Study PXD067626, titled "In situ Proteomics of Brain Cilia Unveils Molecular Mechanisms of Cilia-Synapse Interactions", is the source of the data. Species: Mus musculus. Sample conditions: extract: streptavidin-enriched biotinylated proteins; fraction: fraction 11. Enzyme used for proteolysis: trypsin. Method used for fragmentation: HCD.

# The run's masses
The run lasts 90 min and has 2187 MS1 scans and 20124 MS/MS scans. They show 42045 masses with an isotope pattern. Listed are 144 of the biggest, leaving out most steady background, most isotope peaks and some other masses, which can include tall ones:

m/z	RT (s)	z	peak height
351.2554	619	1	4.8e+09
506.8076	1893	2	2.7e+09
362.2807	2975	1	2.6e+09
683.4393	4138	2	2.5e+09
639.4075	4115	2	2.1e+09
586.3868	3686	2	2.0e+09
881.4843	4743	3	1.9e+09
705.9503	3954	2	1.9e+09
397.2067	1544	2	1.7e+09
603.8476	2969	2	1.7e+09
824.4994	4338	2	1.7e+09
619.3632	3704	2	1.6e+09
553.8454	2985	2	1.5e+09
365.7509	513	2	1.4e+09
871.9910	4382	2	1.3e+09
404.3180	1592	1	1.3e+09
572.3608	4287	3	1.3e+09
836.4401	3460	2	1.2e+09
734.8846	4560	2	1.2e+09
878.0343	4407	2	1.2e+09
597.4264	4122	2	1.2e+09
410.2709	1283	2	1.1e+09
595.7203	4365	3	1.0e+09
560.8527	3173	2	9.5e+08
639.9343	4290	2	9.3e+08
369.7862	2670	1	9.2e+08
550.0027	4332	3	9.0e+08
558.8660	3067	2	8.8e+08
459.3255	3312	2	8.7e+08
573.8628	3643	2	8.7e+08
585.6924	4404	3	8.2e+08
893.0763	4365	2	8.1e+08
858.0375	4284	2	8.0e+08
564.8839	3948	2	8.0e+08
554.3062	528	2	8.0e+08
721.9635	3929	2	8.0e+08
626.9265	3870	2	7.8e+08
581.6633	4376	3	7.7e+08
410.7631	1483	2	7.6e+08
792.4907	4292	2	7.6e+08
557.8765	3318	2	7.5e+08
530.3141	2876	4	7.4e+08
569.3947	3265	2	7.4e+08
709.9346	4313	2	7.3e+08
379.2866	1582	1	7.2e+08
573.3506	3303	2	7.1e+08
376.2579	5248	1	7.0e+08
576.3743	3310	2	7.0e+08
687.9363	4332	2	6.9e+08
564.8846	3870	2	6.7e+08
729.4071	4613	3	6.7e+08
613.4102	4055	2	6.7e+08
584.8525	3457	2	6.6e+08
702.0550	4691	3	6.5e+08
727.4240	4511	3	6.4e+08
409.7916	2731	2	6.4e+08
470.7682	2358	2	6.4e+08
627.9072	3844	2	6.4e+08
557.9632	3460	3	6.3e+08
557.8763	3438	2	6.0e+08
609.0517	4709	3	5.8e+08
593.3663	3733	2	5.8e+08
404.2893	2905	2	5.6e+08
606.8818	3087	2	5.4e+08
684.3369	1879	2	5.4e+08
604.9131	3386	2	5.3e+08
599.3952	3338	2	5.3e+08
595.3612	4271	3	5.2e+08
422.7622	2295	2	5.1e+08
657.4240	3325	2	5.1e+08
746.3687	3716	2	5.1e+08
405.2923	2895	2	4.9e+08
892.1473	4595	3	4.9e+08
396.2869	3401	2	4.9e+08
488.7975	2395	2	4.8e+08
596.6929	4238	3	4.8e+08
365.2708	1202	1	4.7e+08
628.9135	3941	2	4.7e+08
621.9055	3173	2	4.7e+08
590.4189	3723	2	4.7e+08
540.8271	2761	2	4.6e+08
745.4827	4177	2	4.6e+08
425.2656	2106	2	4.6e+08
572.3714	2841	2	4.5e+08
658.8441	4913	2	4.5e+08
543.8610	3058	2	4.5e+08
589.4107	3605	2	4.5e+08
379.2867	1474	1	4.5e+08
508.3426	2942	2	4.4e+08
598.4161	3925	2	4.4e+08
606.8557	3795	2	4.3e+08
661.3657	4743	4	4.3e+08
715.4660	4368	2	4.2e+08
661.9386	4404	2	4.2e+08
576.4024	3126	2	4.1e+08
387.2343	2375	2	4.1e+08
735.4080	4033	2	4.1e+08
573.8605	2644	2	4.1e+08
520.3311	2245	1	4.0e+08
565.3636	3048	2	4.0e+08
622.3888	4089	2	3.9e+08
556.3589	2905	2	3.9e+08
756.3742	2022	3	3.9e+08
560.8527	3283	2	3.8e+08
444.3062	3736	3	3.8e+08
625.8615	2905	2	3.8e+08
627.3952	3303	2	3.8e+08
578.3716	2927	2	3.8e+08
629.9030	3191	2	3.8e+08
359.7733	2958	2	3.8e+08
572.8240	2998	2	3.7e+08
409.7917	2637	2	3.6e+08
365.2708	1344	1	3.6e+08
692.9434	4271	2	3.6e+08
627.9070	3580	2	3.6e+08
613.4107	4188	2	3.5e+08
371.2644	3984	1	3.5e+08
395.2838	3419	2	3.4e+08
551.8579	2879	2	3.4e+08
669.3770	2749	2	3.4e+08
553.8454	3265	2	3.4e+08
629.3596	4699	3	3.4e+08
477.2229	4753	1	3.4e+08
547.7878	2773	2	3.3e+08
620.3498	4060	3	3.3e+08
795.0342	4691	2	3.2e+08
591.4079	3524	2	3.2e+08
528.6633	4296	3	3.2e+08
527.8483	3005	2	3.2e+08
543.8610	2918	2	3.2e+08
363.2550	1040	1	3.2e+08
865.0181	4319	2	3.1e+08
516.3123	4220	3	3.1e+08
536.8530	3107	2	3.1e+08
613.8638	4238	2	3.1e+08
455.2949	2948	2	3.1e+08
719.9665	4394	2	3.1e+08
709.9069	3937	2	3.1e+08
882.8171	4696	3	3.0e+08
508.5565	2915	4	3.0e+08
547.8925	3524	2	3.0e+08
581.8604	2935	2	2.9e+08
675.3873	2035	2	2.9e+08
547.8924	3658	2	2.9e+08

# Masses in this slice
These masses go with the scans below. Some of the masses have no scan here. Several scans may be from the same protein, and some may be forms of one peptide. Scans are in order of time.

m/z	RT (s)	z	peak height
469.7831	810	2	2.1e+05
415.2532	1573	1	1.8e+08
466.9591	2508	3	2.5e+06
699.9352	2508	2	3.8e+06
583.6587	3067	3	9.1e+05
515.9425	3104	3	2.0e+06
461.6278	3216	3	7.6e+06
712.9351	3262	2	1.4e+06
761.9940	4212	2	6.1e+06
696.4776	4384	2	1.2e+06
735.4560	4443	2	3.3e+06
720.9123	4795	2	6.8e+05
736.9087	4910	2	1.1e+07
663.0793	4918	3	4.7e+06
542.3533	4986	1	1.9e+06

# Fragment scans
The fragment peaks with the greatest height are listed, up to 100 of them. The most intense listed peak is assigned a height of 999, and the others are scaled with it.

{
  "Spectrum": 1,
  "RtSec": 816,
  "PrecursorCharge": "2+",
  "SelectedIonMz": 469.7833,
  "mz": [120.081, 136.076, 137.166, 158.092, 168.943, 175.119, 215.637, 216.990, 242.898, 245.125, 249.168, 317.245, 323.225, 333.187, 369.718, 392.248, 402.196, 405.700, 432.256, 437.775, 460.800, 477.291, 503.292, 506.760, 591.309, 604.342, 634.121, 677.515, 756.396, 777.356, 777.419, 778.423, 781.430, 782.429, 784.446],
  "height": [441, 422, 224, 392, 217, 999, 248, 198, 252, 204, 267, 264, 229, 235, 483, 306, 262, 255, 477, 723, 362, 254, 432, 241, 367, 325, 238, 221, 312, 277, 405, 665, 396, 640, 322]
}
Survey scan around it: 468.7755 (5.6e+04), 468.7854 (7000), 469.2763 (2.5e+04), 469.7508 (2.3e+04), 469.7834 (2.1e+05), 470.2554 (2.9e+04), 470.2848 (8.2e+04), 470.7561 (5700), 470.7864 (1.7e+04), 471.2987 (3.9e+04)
Explained peaks: no ion series assigned
Possible peptides: unknown

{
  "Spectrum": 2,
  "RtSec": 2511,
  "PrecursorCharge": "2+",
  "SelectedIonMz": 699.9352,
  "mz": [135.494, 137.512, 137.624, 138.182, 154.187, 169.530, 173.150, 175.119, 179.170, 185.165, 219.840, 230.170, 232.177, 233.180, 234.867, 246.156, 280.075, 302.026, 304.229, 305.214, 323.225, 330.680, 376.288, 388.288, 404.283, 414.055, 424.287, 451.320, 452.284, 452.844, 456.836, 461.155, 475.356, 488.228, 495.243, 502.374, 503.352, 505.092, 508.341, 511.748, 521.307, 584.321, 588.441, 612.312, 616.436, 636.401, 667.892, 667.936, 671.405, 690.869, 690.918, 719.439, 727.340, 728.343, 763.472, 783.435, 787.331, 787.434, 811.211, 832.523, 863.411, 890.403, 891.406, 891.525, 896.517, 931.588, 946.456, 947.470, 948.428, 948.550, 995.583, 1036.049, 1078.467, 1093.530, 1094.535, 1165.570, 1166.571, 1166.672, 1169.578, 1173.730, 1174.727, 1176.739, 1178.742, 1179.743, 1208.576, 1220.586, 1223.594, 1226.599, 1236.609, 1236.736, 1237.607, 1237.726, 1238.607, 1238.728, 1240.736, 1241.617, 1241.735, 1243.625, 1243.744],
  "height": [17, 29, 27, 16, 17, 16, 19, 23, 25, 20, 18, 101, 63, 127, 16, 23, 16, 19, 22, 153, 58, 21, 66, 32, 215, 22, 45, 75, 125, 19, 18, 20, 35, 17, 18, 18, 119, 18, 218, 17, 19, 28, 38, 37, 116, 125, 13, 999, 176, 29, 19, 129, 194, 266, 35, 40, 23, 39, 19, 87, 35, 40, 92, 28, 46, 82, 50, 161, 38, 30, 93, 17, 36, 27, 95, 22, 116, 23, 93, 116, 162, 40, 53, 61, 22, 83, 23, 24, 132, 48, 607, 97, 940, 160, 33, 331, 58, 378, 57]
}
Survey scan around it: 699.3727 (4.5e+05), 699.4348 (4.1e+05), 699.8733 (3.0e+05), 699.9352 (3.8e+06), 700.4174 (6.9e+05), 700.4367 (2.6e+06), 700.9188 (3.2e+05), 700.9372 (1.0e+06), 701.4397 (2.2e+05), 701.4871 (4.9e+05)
Explained peaks:
y1: 451.320
y2: 508.341
y4: 636.401
y5: 783.435
y6: 896.517
y7: 995.583
b1: 404.283
b2: 503.352
b3: 616.436
b4: 763.472
b6: 891.525
b7: 948.550
y5-CH4SO: 719.439
y6-CH4SO: 832.523
y7-CH4SO: 931.588
a1: 376.288
a2: 475.356
a3: 588.441
precursor-CH4SO 2+: 667.936
tag ion: 305.214
Possible peptides:
* (tmtpro)-VVIM(ox)GAGK(tmtpro): 0.75

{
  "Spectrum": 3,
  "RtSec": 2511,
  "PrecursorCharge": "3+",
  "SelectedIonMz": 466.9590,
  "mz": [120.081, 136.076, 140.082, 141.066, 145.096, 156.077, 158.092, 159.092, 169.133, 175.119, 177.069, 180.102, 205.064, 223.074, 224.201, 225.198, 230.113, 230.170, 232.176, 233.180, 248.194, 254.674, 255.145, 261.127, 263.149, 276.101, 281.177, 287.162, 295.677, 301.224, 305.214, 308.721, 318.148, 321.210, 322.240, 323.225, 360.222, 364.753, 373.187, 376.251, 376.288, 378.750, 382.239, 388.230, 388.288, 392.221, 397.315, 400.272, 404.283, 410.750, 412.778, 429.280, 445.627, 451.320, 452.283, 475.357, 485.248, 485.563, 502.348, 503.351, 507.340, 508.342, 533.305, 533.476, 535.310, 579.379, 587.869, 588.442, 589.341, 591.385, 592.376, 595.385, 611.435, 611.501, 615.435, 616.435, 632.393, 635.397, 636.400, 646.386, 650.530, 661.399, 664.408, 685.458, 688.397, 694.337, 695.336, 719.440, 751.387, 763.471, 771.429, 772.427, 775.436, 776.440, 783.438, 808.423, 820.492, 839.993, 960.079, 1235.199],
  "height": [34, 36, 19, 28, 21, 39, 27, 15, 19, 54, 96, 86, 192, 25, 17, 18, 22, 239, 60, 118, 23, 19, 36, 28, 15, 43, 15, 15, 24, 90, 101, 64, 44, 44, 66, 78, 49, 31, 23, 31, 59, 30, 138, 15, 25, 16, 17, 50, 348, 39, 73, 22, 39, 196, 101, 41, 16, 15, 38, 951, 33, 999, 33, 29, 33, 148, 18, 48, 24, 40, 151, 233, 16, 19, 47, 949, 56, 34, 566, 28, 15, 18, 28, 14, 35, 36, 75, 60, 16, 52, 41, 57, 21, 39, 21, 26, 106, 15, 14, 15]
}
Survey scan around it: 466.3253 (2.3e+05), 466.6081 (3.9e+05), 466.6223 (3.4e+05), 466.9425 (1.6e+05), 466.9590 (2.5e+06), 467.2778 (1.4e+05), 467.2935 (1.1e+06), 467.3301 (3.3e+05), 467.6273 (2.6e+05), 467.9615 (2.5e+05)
Explained peaks:
y1: 451.320
y2: 508.342
y2 2+: 254.674
y3: 579.379
y4: 636.400
y5: 783.438
y5 2+: 392.221
b1: 404.283
b2: 503.351
b3: 616.435
b4: 763.471
b5: 820.492
y5-CH4SO: 719.440
y5-CH4SO 2+: 360.222
a1: 376.288
a2: 475.357
a3: 588.442
precursor-CH4SO 3+: 445.627
internal M(ox)G-CO: 177.069
internal M(ox)G: 205.064
internal IM(ox): 261.127
internal M(ox)GA: 276.101
internal IM(ox)G: 318.148
tag ion: 305.214
Possible peptides:
* (tmtpro)-VVIM(ox)GAGK(tmtpro): 0.99

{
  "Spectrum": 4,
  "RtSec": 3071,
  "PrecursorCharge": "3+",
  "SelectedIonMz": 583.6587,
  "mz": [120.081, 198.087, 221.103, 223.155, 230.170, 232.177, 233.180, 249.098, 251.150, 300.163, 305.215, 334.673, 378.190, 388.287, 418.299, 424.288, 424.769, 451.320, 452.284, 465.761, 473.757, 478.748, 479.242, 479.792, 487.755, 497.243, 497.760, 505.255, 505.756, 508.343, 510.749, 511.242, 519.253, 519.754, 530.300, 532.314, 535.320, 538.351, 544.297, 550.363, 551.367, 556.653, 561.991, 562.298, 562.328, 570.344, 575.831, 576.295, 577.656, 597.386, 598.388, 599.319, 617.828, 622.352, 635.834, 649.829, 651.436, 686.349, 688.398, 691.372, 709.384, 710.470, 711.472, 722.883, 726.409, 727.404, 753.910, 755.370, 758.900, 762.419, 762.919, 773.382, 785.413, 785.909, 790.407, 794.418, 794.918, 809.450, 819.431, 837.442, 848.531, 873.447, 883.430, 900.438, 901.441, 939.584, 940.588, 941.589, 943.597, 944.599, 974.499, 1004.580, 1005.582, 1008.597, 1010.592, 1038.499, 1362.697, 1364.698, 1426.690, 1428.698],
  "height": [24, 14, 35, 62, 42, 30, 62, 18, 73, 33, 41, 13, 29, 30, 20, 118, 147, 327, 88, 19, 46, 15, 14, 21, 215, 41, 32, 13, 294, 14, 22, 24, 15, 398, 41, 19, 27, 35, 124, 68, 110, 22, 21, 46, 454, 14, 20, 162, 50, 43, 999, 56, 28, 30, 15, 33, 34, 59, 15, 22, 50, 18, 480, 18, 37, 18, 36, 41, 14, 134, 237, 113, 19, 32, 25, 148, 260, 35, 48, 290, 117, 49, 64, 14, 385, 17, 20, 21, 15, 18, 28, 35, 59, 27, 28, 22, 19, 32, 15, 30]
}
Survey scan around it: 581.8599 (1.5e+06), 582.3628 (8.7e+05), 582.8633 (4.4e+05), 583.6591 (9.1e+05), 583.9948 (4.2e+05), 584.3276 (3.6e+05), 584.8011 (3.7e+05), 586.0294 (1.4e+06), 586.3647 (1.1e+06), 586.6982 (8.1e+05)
Explained peaks:
y1: 451.320
y2: 598.388
y3: 711.472
y4: 848.531
y4 2+: 424.769
y6 2+: 532.314
y7 2+: 575.831
b1: 452.284
b2: 599.319
b3: 686.349
b4: 773.382
b5: 901.441
b6: 1038.499
b6 2+: 519.754
b7 2+: 576.295
b8 2+: 649.829
b2-CH4SO: 535.320
b3-CH4SO: 622.352
b4-CH4SO: 709.384
b4-H2O: 755.370
b5-CH4SO: 837.442
b5-H2O: 883.430
b6-CH4SO: 974.499
b6-H2O 2+: 510.749
b6-NH3 2+: 511.242
a1: 424.288
a5: 873.447
precursor-CH4SO 3+: 562.328
precursor-H2O 3+: 577.656
internal HL-CO: 223.155
internal HL: 251.150
immonium F: 120.081
tag ion: 305.215
Possible peptides:
* (tmtpro)-FM(ox)SSQHLFK(tmtpro): 0.99

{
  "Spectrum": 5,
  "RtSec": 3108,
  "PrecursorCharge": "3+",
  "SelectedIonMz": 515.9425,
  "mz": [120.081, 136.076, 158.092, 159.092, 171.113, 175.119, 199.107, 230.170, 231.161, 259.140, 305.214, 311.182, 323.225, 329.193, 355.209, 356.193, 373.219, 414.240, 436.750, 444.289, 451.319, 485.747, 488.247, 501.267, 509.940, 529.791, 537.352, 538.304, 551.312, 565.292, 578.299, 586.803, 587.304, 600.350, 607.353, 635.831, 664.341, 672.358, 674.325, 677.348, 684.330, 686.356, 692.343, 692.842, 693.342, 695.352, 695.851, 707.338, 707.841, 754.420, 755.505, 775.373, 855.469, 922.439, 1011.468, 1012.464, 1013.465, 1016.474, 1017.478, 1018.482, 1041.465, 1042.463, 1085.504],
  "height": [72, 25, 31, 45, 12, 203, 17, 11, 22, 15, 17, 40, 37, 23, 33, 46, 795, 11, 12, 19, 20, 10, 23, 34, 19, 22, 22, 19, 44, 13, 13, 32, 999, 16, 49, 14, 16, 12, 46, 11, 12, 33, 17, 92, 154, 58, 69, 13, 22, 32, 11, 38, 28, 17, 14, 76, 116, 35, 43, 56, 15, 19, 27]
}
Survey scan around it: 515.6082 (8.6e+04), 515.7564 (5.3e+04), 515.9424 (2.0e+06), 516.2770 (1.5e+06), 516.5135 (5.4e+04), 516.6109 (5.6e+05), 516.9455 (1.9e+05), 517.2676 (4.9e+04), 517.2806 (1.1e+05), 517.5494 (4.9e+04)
Explained peaks:
y1: 175.119
y3: 373.219
y4: 488.247
y5: 674.325
y6: 775.373
y7: 922.439
y8: 1085.504
b1 2+: 231.161
b4 2+: 436.750
b5 2+: 529.791
b6 2+: 587.304
b7 2+: 635.831
b8 2+: 686.356
y1-NH3: 158.092
y2-NH3: 259.140
y3-H2O: 355.209
y3-NH3: 356.193
b2-NH3: 607.353
b3-NH3: 754.420
b4-NH3: 855.469
b6-H2O 2+: 578.299
b8-H2O 2+: 677.348
precursor-H2O 3+: 509.940
internal PT-CO: 171.113
internal PT: 199.107
immonium F: 120.081
immonium Y: 136.076
immonium W: 159.092
tag ion: 305.214
Possible peptides:
* (tmtpro)-RYFTWDPTR: 0.99

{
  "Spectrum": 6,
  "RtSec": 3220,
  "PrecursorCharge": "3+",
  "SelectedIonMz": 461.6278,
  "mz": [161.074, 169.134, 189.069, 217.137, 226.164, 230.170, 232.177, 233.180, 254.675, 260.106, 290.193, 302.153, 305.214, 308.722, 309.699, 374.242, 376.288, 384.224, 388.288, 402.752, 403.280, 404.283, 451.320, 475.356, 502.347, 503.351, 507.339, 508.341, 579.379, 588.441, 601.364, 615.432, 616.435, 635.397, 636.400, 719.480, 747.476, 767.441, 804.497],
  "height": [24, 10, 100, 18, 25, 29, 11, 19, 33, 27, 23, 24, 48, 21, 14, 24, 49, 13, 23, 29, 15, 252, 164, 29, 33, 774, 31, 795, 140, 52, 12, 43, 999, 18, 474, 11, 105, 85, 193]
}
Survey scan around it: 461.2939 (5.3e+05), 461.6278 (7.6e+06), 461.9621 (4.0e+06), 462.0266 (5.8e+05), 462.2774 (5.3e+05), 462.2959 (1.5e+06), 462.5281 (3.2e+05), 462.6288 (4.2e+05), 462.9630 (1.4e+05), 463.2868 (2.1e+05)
Compared with scan 3, this peptide measures about 15.99 Da lighter. Shared peaks include scan 3's b1, b2, b3, y1, y2, y2 2+, y3 and y4. Shifted by that mass, divided by the ion's charge: that scan's b4 to 747.476, b5 to 804.497, y5 to 767.441, y5 2+ to 384.224.
Explained peaks:
y1: 451.320
y1 2+: 226.164
y2: 508.341
y2 2+: 254.675
y3: 579.379
y3 2+: 290.193
y4: 636.400
y5: 767.441
y5 2+: 384.224
b1: 404.283
b2: 503.351
b3: 616.435
b4: 747.476
b5: 804.497
a1: 376.288
a2: 475.356
a3: 588.441
a4: 719.480
internal MG-CO: 161.074
internal MG: 189.069
internal MGA: 260.106
internal IMG: 302.153
tag ion: 305.214
Possible peptides:
* (tmtpro)-VVIMGAGK(tmtpro): 0.99

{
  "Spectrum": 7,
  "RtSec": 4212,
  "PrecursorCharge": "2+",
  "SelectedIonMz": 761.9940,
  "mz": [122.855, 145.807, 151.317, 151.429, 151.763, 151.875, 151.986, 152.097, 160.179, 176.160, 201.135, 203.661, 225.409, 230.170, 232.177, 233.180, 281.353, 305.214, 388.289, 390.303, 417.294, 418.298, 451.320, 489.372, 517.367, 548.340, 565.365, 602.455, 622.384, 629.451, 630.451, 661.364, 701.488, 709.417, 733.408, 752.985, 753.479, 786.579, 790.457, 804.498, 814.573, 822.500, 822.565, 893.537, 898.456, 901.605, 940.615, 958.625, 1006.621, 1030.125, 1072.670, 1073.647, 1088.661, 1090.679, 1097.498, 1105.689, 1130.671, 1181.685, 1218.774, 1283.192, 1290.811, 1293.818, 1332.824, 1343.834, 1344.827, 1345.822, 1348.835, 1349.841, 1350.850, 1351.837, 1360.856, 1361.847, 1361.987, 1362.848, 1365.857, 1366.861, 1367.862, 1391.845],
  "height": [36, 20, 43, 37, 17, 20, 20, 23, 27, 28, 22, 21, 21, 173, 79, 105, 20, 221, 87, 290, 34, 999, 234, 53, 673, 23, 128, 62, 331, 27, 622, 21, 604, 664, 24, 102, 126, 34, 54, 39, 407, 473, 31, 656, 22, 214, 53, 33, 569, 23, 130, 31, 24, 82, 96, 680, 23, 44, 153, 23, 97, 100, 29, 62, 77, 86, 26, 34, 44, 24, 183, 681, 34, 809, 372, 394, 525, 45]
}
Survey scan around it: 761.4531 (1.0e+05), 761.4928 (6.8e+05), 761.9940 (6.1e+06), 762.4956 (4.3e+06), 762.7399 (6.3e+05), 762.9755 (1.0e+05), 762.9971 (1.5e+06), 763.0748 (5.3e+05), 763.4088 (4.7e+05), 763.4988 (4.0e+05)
Explained peaks:
y1: 451.320
y2: 565.365
y3: 622.384
y4: 709.417
y5: 822.500
y6: 893.537
y7: 1006.621
y8: 1105.689
b1: 418.298
b2: 517.367
b3: 630.451
b4: 701.488
b5: 814.573
b6: 901.605
b7: 958.625
b8: 1072.670
y2-NH3: 548.340
y5-H2O: 804.498
y8-NH3: 1088.661
b7-H2O: 940.615
a1: 390.303
a2: 489.372
a3: 602.455
a5: 786.579
precursor-H2O 2+: 752.985
precursor-NH3 2+: 753.479
tag ion: 305.214
Possible peptides:
* (tmtpro)-IVIALSGNK(tmtpro): 0.99

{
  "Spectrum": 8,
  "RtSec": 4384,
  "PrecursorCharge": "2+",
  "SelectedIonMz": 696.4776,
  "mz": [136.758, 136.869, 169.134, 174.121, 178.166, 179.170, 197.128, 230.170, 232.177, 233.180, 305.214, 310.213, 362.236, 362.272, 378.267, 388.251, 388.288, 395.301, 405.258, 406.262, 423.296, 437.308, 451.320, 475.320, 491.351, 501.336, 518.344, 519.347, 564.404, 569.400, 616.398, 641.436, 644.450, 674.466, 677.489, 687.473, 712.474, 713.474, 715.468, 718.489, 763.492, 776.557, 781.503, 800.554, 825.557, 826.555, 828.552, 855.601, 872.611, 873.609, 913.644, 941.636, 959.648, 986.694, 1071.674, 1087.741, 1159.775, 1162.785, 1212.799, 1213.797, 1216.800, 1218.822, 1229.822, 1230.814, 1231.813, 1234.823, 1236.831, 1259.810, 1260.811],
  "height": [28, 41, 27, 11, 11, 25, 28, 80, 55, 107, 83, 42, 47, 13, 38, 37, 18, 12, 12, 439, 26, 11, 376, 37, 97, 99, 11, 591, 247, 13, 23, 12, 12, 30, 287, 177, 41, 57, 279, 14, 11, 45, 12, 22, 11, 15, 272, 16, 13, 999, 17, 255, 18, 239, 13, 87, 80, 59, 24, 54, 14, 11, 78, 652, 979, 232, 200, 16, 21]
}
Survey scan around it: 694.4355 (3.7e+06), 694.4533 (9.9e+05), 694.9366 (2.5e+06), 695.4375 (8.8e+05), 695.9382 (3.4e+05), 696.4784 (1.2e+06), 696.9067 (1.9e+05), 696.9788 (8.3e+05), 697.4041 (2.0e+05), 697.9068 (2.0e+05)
Explained peaks:
y1: 451.320
y2: 564.404
y3: 677.489
y4: 776.557
y5: 873.609
y5 2+: 437.308
y6: 986.694
b1: 406.262
b2: 519.347
b3: 616.398
b4: 715.468
b5: 828.552
b6: 941.636
b2-H2O: 501.336
a1: 378.267
a2: 491.351
a5: 800.554
a6: 913.644
precursor-H2O 2+: 687.473
internal PV-CO: 169.134
internal PV: 197.128
internal LPV: 310.213
internal LPVL: 423.296
tag ion: 305.214
Possible peptides:
* (tmtpro)-TLPVLLK(tmtpro): 0.98

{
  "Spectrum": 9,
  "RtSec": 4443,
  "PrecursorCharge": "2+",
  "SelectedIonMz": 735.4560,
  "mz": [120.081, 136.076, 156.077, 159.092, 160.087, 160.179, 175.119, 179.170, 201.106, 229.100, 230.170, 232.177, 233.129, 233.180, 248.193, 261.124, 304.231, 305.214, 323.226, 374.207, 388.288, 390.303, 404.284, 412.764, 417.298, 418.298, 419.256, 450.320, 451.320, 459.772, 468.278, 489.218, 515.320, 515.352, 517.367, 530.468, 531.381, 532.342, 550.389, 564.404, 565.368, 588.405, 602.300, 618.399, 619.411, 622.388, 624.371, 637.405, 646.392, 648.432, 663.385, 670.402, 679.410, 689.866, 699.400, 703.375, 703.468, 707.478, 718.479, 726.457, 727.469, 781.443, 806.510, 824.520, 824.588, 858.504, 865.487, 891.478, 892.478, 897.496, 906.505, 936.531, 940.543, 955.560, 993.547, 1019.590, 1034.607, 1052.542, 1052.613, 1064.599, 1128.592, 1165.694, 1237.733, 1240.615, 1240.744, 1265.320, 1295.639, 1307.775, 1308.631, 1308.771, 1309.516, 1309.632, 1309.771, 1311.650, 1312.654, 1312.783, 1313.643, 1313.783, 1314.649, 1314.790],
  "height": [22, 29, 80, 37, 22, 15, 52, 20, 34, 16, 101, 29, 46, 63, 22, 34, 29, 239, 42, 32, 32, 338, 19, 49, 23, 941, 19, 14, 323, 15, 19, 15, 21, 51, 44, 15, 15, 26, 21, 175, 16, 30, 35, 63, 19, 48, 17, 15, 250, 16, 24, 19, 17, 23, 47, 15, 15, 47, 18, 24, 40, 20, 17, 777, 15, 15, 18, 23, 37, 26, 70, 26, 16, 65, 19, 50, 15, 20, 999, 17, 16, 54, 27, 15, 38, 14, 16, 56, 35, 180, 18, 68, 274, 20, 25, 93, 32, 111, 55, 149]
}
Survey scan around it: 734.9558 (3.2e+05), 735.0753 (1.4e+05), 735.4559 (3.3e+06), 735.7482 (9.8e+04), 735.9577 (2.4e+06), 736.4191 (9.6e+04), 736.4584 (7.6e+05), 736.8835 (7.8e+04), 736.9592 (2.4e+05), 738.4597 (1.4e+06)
Explained peaks:
y1: 451.320
y2: 564.404
y3: 727.469
y4: 824.520
y4 2+: 412.764
y5: 955.560
y6: 1052.613
b1: 418.298
b2: 515.352
b3: 646.392
b5: 906.505
b6: 1019.590
y4-H2O: 806.510
a1: 390.303
a3: 618.399
precursor-H2O 2+: 726.457
internal PM-CO: 201.106
internal PM: 229.100
internal PY-CO: 233.129
internal PY: 261.124
internal PYL: 374.207
internal PMPY: 489.218
internal PMPYL: 602.300
immonium Y: 136.076
tag ion: 305.214
Possible peptides:
* (tmtpro)-LPMPYLK(tmtpro): 0.98

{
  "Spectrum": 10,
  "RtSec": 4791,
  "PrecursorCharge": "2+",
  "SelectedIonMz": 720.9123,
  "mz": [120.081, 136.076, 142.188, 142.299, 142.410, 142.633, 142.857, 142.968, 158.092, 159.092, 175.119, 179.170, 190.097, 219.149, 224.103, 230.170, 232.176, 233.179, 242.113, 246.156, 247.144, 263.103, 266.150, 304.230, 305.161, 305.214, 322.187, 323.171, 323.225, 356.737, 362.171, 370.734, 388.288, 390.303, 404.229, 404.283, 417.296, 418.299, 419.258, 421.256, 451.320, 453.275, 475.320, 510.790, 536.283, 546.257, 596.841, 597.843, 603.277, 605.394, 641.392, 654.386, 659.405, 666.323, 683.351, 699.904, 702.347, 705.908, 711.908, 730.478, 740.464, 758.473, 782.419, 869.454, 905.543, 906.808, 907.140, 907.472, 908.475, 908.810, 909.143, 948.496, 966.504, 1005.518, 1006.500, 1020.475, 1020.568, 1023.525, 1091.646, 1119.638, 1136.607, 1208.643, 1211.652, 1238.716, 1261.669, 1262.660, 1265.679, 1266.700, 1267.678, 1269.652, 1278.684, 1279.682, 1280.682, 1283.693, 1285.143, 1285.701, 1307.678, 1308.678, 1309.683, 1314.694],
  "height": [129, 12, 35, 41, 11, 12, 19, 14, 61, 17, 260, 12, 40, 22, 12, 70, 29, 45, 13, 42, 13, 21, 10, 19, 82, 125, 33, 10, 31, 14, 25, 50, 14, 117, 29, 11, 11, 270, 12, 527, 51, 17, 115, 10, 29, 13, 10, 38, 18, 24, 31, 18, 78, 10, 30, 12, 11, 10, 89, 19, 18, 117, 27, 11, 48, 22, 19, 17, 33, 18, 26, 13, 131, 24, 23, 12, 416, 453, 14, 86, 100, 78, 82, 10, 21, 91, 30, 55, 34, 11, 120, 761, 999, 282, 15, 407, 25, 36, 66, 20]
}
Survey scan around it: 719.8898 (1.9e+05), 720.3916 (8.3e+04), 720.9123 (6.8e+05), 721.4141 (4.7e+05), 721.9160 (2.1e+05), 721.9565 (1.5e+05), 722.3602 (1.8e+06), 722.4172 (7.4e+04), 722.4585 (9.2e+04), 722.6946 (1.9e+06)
Explained peaks:
y1: 175.119
y2: 322.187
y3: 421.256
y4: 536.283
y5: 683.351
y6: 782.419
y7: 869.454
y8: 966.504
y9: 1023.525
b1: 418.299
b2: 475.320
b4: 659.405
b5: 758.473
b6: 905.543
b7: 1020.568
b8: 1119.638
b9: 1266.700
y1-NH3: 158.092
y2-NH3: 305.161
y3-NH3: 404.229
y5-NH3: 666.323
y8-H2O: 948.496
y9-H2O: 1005.518
y9-NH3: 1006.500
b4-H2O: 641.392
b5-H2O: 740.464
a1: 390.303
a5: 730.478
a8: 1091.646
a9: 1238.716
precursor-H2O 2+: 711.908
internal VF-CO: 219.149
internal GPS-H2O: 224.103
internal GPS: 242.113
internal VF: 247.144
internal FD: 263.103
internal VFD: 362.171
internal PSVFD: 546.257
immonium F: 120.081
tag ion: 305.214
Possible peptides:
* (tmtpro)-LGPSVFDVFR: 0.99

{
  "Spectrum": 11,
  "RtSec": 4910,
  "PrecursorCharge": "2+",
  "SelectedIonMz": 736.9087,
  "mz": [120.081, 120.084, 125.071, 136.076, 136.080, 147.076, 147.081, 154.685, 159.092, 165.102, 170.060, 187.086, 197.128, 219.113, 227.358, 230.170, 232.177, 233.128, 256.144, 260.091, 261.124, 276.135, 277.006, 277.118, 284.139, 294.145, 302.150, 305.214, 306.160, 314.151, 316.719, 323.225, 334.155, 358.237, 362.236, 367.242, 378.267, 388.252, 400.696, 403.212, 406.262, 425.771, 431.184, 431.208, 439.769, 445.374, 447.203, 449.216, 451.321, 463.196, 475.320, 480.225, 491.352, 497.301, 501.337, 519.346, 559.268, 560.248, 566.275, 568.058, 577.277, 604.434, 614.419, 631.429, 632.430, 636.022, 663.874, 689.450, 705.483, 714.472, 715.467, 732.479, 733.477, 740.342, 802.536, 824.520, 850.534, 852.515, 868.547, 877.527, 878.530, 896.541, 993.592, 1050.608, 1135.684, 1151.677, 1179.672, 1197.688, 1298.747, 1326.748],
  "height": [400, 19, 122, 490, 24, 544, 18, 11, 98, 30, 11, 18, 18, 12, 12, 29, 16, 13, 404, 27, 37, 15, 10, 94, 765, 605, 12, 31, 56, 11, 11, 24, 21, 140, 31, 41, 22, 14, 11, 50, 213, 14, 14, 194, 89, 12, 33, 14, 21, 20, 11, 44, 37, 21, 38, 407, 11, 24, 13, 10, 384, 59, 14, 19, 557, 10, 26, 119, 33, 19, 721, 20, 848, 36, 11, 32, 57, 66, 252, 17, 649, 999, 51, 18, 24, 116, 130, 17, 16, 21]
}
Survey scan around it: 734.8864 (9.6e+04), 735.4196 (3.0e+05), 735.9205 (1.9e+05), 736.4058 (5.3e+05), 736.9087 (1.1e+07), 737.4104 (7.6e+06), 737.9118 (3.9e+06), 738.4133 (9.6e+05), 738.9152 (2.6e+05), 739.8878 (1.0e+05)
Explained peaks:
y1: 147.076
y2: 294.145
y3: 480.225
y4: 577.277
y5: 740.342
b1: 406.262
b2: 519.346
b3: 632.430
b4: 733.477
b5: 896.541
b6: 993.592
b7: 1179.672
b8: 1326.748
y2-H2O: 276.135
y2-NH3: 277.118
y3-NH3: 463.196
y4-H2O: 559.268
y4-NH3: 560.248
b2-H2O: 501.337
b3-H2O: 614.419
b4-H2O: 715.467
b5-H2O: 878.530
a1: 378.267
a2: 491.352
a3: 604.434
a4: 705.483
a5: 868.547
a7: 1151.677
a8: 1298.747
internal YP-CO: 233.128
internal PW-CO: 256.144
internal YP: 261.124
internal PW: 284.139
internal WF-CO: 306.160
internal WF: 334.155
internal PWF: 431.208
internal YPW: 447.203
immonium F: 120.081
immonium Y: 136.076
immonium W: 159.092
tag ion: 305.214
Possible peptides:
* (tmtpro)-TIITYPWFQ: 0.99

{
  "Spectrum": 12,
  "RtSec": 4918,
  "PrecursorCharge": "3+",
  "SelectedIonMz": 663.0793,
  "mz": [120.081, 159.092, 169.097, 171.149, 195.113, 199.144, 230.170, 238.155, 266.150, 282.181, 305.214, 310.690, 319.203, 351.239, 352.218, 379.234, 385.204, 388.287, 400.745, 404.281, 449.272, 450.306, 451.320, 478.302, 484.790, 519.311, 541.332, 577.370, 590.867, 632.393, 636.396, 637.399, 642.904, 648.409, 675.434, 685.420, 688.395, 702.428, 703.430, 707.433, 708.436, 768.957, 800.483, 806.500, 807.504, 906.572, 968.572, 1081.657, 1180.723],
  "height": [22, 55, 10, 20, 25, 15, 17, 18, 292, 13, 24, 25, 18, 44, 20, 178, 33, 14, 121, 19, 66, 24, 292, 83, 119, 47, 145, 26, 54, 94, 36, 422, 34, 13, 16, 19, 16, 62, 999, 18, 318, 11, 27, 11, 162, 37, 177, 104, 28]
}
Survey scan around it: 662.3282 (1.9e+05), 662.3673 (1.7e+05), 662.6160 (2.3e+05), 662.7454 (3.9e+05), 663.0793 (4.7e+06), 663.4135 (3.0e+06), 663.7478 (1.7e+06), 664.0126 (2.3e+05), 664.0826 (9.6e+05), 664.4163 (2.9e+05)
Explained peaks:
y1: 451.320
y2: 637.399
y2 2+: 319.203
y3: 708.436
y4: 807.504
y5: 906.572
y9 2+: 642.904
b1: 404.281
b2: 519.311
b3: 632.393
b4: 703.430
b5: 800.483
b7: 968.572
b8: 1081.657
b9: 1180.723
y2-NH3 2+: 310.690
b4-H2O: 685.420
a4: 675.434
internal AP: 169.097
internal VV-CO: 171.149
internal PP: 195.113
internal VV: 199.144
internal APP: 266.150
internal LAP: 282.181
internal LAPP: 379.234
internal PPALV: 478.302
internal PPALVV: 577.370
immonium W: 159.092
tag ion: 305.214
Possible peptides:
* (tmtpro)-VDLAPPALVVAWK(tmtpro): 0.99

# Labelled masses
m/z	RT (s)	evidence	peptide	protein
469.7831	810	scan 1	no label	-
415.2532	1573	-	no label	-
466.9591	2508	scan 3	(tmtpro)-VVIM(ox)GAGK(tmtpro)	Ganab
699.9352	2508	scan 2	(tmtpro)-VVIM(ox)GAGK(tmtpro) (uncertain)	Ganab, if the peptide is right
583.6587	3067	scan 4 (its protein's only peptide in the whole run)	(tmtpro)-FM(ox)SSQHLFK(tmtpro)	Arfgef2 (rests on one peptide)
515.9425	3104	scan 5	(tmtpro)-RYFTWDPTR	Ganab
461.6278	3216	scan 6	(tmtpro)-VVIMGAGK(tmtpro)	Ganab
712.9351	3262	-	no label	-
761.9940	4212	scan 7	(tmtpro)-IVIALSGNK(tmtpro)	Rab5a
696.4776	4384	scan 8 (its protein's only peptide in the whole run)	(tmtpro)-TLPVLLK(tmtpro)	Lyst (rests on one peptide)
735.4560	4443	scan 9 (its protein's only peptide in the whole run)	(tmtpro)-LPMPYLK(tmtpro)	Selenbp2 (or a close relative) (rests on one peptide)
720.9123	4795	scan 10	(tmtpro)-LGPSVFDVFR	Ganab
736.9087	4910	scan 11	(tmtpro)-TIITYPWFQ	Gnaq (or a close relative)
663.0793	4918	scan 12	(tmtpro)-VDLAPPALVVAWK(tmtpro)	Gnl1
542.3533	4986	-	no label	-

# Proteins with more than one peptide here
- Scans 3, 5, 6 and 10: 3 peptides of Neutral alpha-glucosidase AB (Ganab, Q8BHN3). These scans cover residues 368-377, 437-445 and 892-899 of its 944 residues. Scan 2 may belong here too.